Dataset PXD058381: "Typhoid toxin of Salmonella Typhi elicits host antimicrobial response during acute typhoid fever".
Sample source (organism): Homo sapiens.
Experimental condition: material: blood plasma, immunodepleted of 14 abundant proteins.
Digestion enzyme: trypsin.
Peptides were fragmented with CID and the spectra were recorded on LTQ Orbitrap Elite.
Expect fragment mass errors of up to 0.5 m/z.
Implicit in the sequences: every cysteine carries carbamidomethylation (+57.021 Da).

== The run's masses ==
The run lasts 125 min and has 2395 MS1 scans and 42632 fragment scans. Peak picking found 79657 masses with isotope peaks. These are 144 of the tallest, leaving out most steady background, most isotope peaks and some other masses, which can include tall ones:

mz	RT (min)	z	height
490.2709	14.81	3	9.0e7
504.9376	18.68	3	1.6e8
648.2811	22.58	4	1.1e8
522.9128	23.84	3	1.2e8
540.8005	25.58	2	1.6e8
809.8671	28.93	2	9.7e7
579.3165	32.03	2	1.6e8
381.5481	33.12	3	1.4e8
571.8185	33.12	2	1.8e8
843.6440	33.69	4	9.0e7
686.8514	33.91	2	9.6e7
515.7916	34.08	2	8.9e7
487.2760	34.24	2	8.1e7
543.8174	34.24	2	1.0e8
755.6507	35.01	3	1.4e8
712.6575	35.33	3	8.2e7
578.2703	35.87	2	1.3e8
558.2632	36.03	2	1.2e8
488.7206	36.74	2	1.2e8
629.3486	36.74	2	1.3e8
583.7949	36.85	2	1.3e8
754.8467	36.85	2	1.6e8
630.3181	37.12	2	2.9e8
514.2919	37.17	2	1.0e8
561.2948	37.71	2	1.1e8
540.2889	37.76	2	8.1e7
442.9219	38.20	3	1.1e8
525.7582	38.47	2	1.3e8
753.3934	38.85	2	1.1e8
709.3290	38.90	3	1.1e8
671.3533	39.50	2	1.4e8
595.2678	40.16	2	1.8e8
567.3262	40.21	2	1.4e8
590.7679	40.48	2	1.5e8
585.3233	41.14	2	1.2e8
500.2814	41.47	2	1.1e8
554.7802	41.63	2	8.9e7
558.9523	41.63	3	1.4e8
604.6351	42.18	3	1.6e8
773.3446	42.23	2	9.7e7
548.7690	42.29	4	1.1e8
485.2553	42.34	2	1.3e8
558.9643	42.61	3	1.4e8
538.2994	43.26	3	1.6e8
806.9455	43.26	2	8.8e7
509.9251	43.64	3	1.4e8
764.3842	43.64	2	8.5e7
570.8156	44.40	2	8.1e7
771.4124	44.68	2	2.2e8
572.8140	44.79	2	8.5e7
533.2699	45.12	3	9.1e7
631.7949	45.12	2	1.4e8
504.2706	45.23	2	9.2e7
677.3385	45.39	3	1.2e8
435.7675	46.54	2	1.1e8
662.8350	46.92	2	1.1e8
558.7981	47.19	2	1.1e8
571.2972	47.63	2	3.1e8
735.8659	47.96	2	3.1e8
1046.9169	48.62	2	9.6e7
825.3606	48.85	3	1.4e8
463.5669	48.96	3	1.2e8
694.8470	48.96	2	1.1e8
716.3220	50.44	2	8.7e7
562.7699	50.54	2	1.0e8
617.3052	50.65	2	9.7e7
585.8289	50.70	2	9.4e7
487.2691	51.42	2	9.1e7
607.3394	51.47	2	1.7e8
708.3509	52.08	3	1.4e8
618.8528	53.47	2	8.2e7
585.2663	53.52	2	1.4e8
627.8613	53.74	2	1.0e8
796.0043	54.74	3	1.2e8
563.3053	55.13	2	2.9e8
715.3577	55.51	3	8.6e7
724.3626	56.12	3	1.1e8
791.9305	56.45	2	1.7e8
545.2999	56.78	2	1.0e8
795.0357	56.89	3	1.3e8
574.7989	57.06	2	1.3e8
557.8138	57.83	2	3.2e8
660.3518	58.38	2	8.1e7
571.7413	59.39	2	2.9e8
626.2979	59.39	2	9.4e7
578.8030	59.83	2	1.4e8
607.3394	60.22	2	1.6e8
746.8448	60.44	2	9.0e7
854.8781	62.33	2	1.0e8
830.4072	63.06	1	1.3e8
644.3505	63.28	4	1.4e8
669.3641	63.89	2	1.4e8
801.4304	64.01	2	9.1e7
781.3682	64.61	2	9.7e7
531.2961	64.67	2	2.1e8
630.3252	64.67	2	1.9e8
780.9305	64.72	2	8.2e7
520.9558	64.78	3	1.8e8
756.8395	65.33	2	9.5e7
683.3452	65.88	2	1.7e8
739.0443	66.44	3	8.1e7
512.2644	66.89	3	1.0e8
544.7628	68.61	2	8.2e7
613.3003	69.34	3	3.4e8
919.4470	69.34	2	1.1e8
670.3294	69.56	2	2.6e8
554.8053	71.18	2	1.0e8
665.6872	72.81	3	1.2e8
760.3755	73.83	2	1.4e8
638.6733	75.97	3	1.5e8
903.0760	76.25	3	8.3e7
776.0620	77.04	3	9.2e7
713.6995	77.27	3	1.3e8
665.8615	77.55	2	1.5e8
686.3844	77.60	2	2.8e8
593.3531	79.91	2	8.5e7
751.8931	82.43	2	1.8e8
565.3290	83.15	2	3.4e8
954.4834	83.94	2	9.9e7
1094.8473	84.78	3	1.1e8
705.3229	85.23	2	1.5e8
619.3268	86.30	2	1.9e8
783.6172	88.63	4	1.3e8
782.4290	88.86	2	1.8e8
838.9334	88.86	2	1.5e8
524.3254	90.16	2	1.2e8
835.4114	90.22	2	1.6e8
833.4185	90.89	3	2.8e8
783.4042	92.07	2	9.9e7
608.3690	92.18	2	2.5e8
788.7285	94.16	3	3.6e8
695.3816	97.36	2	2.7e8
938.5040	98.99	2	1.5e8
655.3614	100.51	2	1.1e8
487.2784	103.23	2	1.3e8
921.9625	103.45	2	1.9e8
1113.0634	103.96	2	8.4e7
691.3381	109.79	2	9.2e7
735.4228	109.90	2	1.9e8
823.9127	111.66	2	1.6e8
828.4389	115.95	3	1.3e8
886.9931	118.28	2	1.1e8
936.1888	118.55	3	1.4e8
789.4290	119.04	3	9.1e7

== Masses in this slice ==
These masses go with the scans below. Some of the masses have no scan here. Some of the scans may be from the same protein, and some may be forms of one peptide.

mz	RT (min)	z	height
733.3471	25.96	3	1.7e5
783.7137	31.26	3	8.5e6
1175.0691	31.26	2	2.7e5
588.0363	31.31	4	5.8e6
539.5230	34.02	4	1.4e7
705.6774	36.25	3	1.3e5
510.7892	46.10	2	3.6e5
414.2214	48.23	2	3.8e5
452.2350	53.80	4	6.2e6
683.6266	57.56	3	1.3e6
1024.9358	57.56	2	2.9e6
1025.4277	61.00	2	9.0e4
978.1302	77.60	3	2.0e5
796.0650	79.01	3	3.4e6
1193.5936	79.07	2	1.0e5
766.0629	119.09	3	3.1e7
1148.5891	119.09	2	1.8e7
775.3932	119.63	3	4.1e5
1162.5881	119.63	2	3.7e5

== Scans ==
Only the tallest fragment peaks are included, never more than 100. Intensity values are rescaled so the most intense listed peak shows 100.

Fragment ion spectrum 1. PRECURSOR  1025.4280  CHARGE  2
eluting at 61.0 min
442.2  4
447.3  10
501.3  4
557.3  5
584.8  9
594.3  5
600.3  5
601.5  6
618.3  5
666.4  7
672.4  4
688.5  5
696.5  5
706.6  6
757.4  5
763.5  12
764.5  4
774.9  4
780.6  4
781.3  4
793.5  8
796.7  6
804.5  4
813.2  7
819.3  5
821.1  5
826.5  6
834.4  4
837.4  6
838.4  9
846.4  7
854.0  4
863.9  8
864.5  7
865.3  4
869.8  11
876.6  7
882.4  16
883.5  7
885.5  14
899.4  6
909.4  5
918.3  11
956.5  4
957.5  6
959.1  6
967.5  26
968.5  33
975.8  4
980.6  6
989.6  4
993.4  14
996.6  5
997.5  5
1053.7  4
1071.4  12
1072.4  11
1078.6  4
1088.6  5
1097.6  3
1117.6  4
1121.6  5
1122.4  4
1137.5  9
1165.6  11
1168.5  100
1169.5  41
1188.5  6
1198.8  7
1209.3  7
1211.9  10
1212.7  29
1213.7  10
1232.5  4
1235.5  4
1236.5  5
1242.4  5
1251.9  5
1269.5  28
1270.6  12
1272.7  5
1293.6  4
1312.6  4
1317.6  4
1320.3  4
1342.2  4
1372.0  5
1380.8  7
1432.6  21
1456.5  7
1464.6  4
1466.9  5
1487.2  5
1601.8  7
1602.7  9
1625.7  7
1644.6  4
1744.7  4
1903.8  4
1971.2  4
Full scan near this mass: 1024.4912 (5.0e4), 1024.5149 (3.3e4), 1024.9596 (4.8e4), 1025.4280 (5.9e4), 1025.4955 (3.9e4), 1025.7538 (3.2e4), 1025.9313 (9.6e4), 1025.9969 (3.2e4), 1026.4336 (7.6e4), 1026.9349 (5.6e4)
Ions assigned: 594.3: y4, 757.4: y5, 885.5: y6, 956.5: y7, 1071.4: y8, 1168.5: y9, 584.8: y9^2, 1269.5: y10, 1432.6: y11, 968.5: y16^2, 618.3: b7, 781.3: b8, 882.4: b9, 1165.6: b12, 1293.6: b13, 1456.5: b14, 1744.7: b16, 600.3: b7-H2O, 763.5: b8-H2O, 864.5: b9-H2O, 1137.5: a12, 764.5: b8-H2O isotope, 883.5: b9 isotope, 1169.5: y9 isotope, 1270.6: y10 isotope
Possible peptides:
1. GGDVASMYTPN[+0.9840]AQYCQMR (prob. 95%)

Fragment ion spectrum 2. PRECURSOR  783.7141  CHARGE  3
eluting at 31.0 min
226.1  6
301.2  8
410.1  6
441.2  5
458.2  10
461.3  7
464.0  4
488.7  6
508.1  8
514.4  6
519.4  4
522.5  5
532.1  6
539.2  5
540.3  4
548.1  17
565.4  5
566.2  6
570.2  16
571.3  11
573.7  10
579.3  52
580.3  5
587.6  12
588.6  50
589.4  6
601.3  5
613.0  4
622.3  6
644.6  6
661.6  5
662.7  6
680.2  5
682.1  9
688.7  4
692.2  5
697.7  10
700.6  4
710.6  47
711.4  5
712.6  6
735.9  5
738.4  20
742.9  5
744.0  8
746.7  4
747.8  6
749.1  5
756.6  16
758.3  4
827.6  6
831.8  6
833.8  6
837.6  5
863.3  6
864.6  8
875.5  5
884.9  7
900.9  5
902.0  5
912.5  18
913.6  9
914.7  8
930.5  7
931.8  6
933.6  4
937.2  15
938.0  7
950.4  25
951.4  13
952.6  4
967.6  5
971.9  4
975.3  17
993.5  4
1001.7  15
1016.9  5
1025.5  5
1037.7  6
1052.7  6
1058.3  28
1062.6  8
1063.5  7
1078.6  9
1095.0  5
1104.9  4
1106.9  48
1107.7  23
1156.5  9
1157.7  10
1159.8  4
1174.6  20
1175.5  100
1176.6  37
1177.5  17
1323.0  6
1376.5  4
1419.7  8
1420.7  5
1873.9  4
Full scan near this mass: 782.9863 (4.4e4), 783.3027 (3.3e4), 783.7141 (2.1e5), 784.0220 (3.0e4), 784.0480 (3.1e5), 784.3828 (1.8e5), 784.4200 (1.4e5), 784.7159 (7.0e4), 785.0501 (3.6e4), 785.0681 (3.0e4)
Ions assigned: 301.2: y3, 461.3: y4, 548.1: y5, 863.3: y8, 950.4: y9, 1078.6: y10, 1175.5: y11, 588.6: y11^2, 1419.7: y13, 710.6: y13^2, 1873.9: y17, 937.2: y17^2, 1001.7: y18^2, 1058.3: y19^2, 1106.9: y20^2, 738.4: y20^3, 930.5: b8, 514.4: b9^2, 1174.6: b10, 744.0: b13^2, 458.2: b4-H2O, 912.5: b8-H2O, 913.6: b8-H2O isotope, 951.4: y9 isotope, 1176.6: y11 isotope, 1420.7: y13 isotope
Possible peptides:
1. HPLKPDNQPFPQSVSESCPGK (prob. 99%)

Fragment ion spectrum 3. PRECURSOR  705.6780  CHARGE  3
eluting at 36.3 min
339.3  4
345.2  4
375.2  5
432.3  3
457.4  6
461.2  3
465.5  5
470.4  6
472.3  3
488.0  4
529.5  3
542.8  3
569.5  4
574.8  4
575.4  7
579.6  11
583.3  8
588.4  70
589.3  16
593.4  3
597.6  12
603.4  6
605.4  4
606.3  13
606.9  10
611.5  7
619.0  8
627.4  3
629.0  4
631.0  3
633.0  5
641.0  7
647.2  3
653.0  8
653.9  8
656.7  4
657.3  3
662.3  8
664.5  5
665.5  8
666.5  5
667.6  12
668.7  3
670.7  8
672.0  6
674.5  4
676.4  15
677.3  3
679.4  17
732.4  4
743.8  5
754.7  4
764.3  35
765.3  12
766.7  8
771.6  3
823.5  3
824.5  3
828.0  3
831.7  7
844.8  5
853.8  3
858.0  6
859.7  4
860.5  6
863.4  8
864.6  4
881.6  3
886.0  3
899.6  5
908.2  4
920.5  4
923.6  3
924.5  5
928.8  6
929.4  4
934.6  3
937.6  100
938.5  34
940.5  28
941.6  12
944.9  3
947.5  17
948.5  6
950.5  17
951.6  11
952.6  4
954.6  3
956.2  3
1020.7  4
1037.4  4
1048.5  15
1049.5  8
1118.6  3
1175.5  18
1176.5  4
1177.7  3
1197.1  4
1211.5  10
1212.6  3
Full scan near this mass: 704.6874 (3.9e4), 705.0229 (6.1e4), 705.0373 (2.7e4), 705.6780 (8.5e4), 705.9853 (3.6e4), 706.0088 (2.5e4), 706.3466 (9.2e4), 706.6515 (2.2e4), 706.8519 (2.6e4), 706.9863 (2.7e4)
Relative to scan 2, the neutral mass is about 234.11 Da lighter. Recurring here: scan 2's y4, y8, y9, y11, y11^2 and y17^2. Shifted by that mass: scan 2's b10 to 940.5 (b8 here).
Ions assigned: 461.2: y4, 764.3: y7, 863.4: y8, 950.5: y9, 1175.5: y11, 588.4: y11^2, 937.6: y17^2, 940.5: b8, 676.4: b12^2, 579.6: y11-H2O^2, 679.4: b6-NH3, 667.6: b12-H2O^2, 947.5: b17-H2O^2, 765.3: y7 isotope, 864.6: y8 isotope, 941.6: b8 isotope, 951.6: y9 isotope, 1176.5: y11 isotope
Possible peptides:
1. LKPDNQPFPQSVSESCPGK (prob. 99%)

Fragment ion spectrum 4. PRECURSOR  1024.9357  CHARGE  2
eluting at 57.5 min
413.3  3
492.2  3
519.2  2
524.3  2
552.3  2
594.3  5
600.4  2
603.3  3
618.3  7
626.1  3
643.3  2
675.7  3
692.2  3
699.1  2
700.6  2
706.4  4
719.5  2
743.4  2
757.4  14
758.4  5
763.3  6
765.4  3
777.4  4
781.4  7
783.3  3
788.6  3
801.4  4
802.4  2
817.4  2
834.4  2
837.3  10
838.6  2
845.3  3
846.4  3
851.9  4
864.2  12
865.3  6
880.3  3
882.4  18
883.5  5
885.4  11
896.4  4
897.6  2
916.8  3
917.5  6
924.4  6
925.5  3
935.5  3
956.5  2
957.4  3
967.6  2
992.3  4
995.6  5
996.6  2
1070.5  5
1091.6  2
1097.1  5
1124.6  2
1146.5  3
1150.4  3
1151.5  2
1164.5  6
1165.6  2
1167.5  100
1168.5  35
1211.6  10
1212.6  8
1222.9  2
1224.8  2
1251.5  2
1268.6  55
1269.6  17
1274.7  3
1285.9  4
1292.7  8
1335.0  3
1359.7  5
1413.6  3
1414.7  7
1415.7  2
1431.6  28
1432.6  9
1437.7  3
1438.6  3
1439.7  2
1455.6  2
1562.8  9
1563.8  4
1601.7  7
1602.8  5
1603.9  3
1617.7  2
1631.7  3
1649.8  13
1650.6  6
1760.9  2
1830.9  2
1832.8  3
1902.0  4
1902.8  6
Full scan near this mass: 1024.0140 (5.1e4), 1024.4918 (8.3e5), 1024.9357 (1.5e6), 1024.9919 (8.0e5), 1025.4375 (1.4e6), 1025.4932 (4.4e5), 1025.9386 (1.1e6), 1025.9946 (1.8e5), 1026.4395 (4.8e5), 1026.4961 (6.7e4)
Against scan 1, this peptide measures about 0.98 Da lighter. The peaks in common include scan 1's b7, b8, b9, y4, y5, y6 and y7.
Ions assigned: 594.3: y4, 757.4: y5, 885.4: y6, 956.5: y7, 1070.5: y8, 1167.5: y9, 1268.6: y10, 1431.6: y11, 1562.8: y12, 1649.8: y13, 618.3: b7, 781.4: b8, 882.4: b9, 1164.5: b12, 1292.7: b13, 1455.6: b14, 1251.5: y10-NH3, 1413.6: y11-H2O, 1414.7: y11-NH3, 1631.7: y13-H2O, 600.4: b7-H2O, 763.3: b8-H2O, 1146.5: b12-H2O, 1274.7: b13-H2O, 1437.7: b14-H2O, 758.4: y5 isotope, 883.5: b9 isotope, 1165.6: b12 isotope, 1168.5: y9 isotope, 1269.6: y10 isotope, 1415.7: y11-NH3 isotope, 1432.6: y11 isotope, 1563.8: y12 isotope, 1650.6: y13 isotope
Possible peptides:
1. GGDVASMYTPNAQYCQMR (prob. 99%)

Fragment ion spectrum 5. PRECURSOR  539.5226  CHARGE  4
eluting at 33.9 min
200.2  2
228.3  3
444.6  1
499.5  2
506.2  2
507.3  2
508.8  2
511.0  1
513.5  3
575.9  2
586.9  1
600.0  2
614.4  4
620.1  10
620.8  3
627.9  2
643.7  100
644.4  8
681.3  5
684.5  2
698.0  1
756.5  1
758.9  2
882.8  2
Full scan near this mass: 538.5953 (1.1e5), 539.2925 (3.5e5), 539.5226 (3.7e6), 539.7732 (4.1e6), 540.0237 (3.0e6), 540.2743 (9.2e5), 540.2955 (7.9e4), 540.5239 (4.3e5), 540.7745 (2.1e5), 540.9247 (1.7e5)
Ions assigned: 644.4: b7, 643.7: b14^2 or y12^2
Possible peptides:
1. IADVTSGLIGGEDGRVYVYNG (prob. 60%)
2. other (prob. 40%)

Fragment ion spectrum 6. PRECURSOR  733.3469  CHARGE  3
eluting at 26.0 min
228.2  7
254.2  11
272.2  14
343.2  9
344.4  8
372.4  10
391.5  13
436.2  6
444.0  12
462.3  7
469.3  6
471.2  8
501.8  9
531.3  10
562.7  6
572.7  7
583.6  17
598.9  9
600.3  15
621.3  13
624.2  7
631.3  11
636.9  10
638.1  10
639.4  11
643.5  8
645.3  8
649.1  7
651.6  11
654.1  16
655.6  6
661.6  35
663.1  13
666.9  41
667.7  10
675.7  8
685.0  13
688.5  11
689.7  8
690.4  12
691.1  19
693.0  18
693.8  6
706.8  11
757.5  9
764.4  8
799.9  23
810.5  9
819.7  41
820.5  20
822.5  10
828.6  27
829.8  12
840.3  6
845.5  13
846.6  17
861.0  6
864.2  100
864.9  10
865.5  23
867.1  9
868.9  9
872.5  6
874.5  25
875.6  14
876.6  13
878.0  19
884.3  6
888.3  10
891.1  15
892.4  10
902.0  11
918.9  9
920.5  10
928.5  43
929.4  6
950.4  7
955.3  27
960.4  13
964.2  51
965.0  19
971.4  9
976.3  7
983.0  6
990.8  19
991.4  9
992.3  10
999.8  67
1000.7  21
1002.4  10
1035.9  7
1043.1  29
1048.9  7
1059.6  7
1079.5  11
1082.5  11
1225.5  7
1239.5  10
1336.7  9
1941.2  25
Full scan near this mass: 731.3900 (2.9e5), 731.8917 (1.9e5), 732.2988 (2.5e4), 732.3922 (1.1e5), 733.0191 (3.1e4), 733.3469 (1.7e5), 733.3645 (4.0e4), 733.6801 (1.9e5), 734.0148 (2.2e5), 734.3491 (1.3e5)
Ions assigned: 531.3: y5, 645.3: y6, 874.5: y9, 1002.4: y10, 501.8: y10^2, 764.4: y14^2, 828.6: y15^2, 864.2: y16^2, 928.5: y17^2, 964.2: y18^2, 999.8: y19^2, 666.9: y19^3, 1043.1: y20^2, 272.2: b3, 343.2: b4, 1082.5: b10, 598.9: b11^2, 663.1: b12^2, 891.1: b17^2, 228.2: y2-H2O, 254.2: b3-H2O, 875.6: y9 isotope
Possible peptides:
1. LSAAEAQNHCNQN[+0.9840]GGNLATVK (prob. 95%)

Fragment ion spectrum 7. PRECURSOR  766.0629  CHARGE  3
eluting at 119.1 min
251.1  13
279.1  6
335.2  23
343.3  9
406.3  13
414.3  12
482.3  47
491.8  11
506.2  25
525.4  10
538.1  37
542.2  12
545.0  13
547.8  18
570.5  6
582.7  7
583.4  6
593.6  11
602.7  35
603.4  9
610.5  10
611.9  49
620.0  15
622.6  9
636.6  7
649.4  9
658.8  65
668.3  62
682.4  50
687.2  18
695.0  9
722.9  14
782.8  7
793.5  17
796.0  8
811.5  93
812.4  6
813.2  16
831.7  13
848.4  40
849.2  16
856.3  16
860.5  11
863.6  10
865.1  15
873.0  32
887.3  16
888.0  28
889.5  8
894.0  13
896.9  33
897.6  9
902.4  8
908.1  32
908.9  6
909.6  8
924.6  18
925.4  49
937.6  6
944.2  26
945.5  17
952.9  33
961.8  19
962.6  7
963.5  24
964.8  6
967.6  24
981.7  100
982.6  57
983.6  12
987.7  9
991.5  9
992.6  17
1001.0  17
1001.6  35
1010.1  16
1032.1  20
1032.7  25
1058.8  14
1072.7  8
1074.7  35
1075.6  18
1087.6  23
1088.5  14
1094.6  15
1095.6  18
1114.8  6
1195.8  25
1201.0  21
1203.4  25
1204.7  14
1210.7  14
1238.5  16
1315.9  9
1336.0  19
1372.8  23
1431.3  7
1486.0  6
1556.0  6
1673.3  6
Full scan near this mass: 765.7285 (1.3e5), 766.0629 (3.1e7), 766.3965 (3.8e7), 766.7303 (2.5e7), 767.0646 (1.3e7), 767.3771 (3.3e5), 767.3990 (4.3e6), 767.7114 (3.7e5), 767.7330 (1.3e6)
Ions assigned: 335.2: y3, 482.3: y4, 682.4: y6, 811.5: y7, 406.3: y7^2, 924.6: y8, 1094.6: y10, 547.8: y10^2, 611.9: y11^2, 668.3: y12^2, 952.9: y17^2, 279.1: b2, 506.2: b4, 848.4: b7, 1074.7: b9, 538.1: b9^2, 658.8: b11^2, 1372.8: b12, 687.2: b12^2, 1486.0: b13, 908.1: b16^2, 981.7: b17^2, 1032.1: b18^2, 649.4: b11-H2O^2, 863.6: b15-H2O^2, 251.1: a2, 812.4: y7 isotope
Possible peptides:
1. DYNLNDILLQLGIEEAFTSK (prob. 99%)

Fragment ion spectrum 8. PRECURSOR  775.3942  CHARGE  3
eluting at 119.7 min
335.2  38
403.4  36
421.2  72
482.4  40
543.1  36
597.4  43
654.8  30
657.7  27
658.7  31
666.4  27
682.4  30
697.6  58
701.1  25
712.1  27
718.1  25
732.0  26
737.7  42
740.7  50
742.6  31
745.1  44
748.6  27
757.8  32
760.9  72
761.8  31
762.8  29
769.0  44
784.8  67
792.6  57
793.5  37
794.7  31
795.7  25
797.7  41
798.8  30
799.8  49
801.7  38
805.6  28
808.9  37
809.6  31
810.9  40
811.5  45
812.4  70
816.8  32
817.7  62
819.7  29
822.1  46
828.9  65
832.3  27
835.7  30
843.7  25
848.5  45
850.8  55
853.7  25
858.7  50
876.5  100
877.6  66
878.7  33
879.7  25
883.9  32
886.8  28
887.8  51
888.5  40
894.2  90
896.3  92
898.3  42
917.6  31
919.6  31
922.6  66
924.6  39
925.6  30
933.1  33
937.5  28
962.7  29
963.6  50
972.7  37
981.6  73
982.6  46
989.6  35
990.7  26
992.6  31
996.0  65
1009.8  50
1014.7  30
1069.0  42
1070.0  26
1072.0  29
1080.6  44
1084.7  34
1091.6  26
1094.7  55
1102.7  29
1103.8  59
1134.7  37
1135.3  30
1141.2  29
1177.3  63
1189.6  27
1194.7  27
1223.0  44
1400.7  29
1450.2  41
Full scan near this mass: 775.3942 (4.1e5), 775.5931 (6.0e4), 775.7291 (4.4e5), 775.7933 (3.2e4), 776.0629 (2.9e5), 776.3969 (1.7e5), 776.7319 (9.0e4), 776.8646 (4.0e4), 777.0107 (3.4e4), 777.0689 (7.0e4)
Relative to scan 7, the neutral mass is about 27.99 Da heavier. The peaks in common include that scan's y3, y4, y6, y7, y8 and y10. Shifted by that mass, divided by the ion's charge: scan 7's b7 to 876.5, b9 to 1102.7, b12 to 1400.7, b12^2 to 701.1.
Ions assigned: 335.2: y3, 482.4: y4, 682.4: y6, 811.5: y7, 924.6: y8, 981.6: y9, 1094.7: y10, 896.3: y16^2, 1009.8: y18^2, 421.2: b3, 876.5: b7, 989.6: b8, 1102.7: b9, 1400.7: b12, 701.1: b12^2, 757.8: b13^2, 822.1: b14^2, 886.8: b15^2, 748.6: b13-H2O^2, 877.6: b7 isotope, 982.6: y9 isotope, 990.7: b8 isotope
Possible peptides:
1. [+27.9949]-DYNLNDILLQLGIEEAFTSK (prob. 85%)
2. other (prob. 15%)

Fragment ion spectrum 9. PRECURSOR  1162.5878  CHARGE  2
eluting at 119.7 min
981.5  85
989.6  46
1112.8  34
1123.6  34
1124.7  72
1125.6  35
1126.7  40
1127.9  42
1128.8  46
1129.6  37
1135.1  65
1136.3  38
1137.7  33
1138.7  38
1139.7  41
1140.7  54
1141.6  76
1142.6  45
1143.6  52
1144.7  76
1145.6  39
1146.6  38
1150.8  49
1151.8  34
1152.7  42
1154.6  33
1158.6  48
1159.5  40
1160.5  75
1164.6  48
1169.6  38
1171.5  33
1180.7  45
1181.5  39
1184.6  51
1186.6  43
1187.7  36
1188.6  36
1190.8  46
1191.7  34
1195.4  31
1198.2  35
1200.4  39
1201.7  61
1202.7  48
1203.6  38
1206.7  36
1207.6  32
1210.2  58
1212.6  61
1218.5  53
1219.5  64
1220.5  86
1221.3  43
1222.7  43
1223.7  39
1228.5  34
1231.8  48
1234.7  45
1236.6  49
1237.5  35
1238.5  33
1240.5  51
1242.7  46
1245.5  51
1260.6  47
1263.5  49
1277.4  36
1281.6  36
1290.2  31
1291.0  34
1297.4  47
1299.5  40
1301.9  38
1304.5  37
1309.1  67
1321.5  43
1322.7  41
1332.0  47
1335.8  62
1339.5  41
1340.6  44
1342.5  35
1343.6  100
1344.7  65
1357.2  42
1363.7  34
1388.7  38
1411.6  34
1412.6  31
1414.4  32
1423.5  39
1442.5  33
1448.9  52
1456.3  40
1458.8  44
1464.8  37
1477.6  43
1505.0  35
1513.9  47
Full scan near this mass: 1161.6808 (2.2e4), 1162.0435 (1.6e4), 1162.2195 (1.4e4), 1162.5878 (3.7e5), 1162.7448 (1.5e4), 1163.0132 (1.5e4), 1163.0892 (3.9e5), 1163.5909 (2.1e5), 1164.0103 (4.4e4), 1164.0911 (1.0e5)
Ions assigned: none
Possible peptides: unassigned

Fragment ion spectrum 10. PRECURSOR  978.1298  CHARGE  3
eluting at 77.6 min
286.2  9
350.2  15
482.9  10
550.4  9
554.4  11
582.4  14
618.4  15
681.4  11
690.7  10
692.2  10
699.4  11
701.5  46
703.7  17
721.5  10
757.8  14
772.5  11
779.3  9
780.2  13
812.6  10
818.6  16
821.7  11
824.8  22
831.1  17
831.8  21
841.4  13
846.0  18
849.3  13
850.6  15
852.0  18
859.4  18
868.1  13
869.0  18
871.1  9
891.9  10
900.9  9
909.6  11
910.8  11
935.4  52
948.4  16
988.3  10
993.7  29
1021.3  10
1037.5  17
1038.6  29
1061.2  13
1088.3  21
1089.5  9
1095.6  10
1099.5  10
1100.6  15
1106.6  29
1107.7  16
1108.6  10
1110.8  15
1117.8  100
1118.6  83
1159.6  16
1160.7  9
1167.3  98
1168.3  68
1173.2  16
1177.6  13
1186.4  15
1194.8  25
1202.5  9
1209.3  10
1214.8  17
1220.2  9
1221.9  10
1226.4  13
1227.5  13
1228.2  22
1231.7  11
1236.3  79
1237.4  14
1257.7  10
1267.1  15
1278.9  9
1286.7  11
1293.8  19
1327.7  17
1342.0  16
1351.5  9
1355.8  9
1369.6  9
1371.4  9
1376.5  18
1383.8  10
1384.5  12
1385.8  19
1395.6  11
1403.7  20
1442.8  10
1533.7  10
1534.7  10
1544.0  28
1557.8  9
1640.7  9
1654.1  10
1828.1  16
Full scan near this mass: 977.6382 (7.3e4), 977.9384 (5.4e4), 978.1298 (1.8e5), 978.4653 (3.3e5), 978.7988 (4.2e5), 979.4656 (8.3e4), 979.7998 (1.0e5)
Ions assigned: 701.5: y6, 993.7: y8, 1106.6: y9, 852.0: y13^2, 1037.5: y17^2, 1117.8: y18^2, 1167.3: y19^2, 935.4: y23^3, 350.2: b3, 699.4: b6, 859.4: b7, 1194.8: b19^2, 1293.8: b21^2, 812.6: y7-H2O, 582.4: b5-H2O, 681.4: b6-H2O, 841.4: b7-H2O, 1099.5: b10-H2O, 1100.6: b10-NH3, 692.2: y11^2 or y17^3, 1107.7: y9 isotope
Possible peptides:
1. EGYLHVCSNGLCCYLLYERPTLSK (prob. 99%)

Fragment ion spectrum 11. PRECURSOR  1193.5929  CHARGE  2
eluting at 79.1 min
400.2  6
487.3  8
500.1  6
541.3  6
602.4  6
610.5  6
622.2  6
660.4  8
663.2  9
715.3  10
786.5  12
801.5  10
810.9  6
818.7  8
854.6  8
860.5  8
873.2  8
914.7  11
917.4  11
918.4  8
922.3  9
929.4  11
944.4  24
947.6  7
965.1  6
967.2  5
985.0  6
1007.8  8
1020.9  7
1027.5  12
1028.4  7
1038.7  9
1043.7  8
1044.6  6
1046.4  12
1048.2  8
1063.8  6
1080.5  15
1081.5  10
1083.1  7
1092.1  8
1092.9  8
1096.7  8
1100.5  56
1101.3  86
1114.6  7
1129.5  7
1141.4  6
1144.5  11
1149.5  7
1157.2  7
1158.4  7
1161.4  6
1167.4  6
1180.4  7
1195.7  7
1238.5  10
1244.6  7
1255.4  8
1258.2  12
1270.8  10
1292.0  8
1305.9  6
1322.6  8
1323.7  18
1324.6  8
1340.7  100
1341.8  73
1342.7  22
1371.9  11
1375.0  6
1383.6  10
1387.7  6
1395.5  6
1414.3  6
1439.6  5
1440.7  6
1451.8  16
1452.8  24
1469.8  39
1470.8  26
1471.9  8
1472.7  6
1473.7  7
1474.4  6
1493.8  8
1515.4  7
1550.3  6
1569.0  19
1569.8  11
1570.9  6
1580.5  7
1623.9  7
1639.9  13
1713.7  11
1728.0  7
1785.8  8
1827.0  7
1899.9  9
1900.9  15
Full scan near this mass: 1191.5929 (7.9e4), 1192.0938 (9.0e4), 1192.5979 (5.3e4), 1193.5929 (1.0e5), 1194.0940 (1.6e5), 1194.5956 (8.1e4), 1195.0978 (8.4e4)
Ions assigned: 487.3: y4, 602.4: y5, 715.3: y6, 786.5: y7, 914.7: y8, 1043.7: y9, 1114.6: y10, 1340.7: y12, 1469.8: y13, 1569.0: y14, 1639.9: y15, 1100.5: y20^2, 660.4: b6, 917.4: b9, 1046.4: b10, 1472.7: b14, 1899.9: b18, 1096.7: y10-H2O, 1323.7: y12-NH3, 1451.8: y13-H2O, 1452.8: y13-NH3, 1244.6: a12, 918.4: b9 isotope, 1044.6: y9 isotope, 1324.6: y12-NH3 isotope, 1341.8: y12 isotope, 1470.8: y13 isotope, 1473.7: b14 isotope, 1569.8: y14 isotope
Possible peptides:
1. VSPTDCSAVEPEAEKALDLINK (prob. 99%)

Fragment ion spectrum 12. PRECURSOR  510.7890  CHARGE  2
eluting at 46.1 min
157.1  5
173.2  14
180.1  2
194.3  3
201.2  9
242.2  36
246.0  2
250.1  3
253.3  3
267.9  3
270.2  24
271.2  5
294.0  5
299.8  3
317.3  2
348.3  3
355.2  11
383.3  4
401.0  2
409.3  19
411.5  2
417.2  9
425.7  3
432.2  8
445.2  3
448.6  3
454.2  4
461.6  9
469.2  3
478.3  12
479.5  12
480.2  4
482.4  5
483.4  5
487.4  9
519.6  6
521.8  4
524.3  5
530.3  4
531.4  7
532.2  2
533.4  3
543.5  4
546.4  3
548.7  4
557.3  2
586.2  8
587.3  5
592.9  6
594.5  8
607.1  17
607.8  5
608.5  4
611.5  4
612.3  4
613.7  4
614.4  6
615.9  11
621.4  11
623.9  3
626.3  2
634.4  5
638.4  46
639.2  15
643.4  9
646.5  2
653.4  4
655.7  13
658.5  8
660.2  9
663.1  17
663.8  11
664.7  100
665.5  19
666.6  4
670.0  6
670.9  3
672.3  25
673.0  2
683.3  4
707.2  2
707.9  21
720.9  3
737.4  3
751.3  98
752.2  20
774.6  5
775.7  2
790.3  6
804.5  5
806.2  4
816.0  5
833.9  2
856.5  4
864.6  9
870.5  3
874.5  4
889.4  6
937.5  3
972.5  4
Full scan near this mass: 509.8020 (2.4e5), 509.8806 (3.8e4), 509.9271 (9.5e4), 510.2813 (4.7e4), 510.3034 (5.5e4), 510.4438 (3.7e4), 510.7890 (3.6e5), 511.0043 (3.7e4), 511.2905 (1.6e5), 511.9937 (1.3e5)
Ions assigned: 409.3: y3, 524.3: y4, 638.4: y5, 751.3: y6, 864.6: y7, 270.2: b2, 383.3: b3, 874.5: b7, 621.4: y5-NH3, 253.3: b2-NH3, 594.5: b5-H2O, 856.5: b7-H2O, 242.2: a2, 355.2: a3, 752.2: y6 isotope
Possible peptides:
1. K[+27.9949]LINDYVK (prob. 65%)
2. [+27.9949]-KLINDYVK (prob. 25%)

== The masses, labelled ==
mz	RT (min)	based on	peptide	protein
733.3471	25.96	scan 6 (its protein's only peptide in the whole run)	LSAAEAQNHCNQN[+0.9840]GGNLATVK	CD93 (rests on one peptide)
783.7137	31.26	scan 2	HPLKPDNQPFPQSVSESCPGK	HRG
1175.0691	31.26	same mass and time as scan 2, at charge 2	HPLKPDNQPFPQSVSESCPGK	HRG
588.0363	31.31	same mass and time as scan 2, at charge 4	HPLKPDNQPFPQSVSESCPGK	HRG
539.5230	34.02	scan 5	IADVTSGLIGGEDGRVYVYNG (uncertain)	GPLD1, if the peptide is right
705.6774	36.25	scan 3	LKPDNQPFPQSVSESCPGK	HRG
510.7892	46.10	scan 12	K[+27.9949]LINDYVK (site uncertain)	SERPINA3
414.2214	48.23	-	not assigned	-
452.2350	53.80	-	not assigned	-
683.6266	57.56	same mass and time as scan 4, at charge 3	GGDVASMYTPNAQYCQMR	KLKB1
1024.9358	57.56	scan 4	GGDVASMYTPNAQYCQMR	KLKB1
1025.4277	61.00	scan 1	GGDVASMYTPN[+0.9840]AQYCQMR	KLKB1
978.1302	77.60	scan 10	EGYLHVCSNGLCCYLLYERPTLSK	BTD
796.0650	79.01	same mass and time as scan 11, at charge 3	VSPTDCSAVEPEAEKALDLINK	HRG
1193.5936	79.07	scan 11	VSPTDCSAVEPEAEKALDLINK	HRG
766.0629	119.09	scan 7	DYNLNDILLQLGIEEAFTSK	SERPINA3
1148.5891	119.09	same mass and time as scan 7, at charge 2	DYNLNDILLQLGIEEAFTSK	SERPINA3
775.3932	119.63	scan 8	[+27.9949]-DYNLNDILLQLGIEEAFTSK	SERPINA3
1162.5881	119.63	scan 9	not assigned	-

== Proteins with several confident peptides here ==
- Scans 2, 3 and 11: 3 peptides of Histidine-rich glycoprotein (HRG, P04196). These scans cover residues 19-40 and 487-507 of its 525 residues.
- Scans 7, 8 and 12: 2 peptides of Alpha-1-antichymotrypsin (SERPINA3, P01011). These scans cover residues 178-185 and 321-340 of its 423 residues.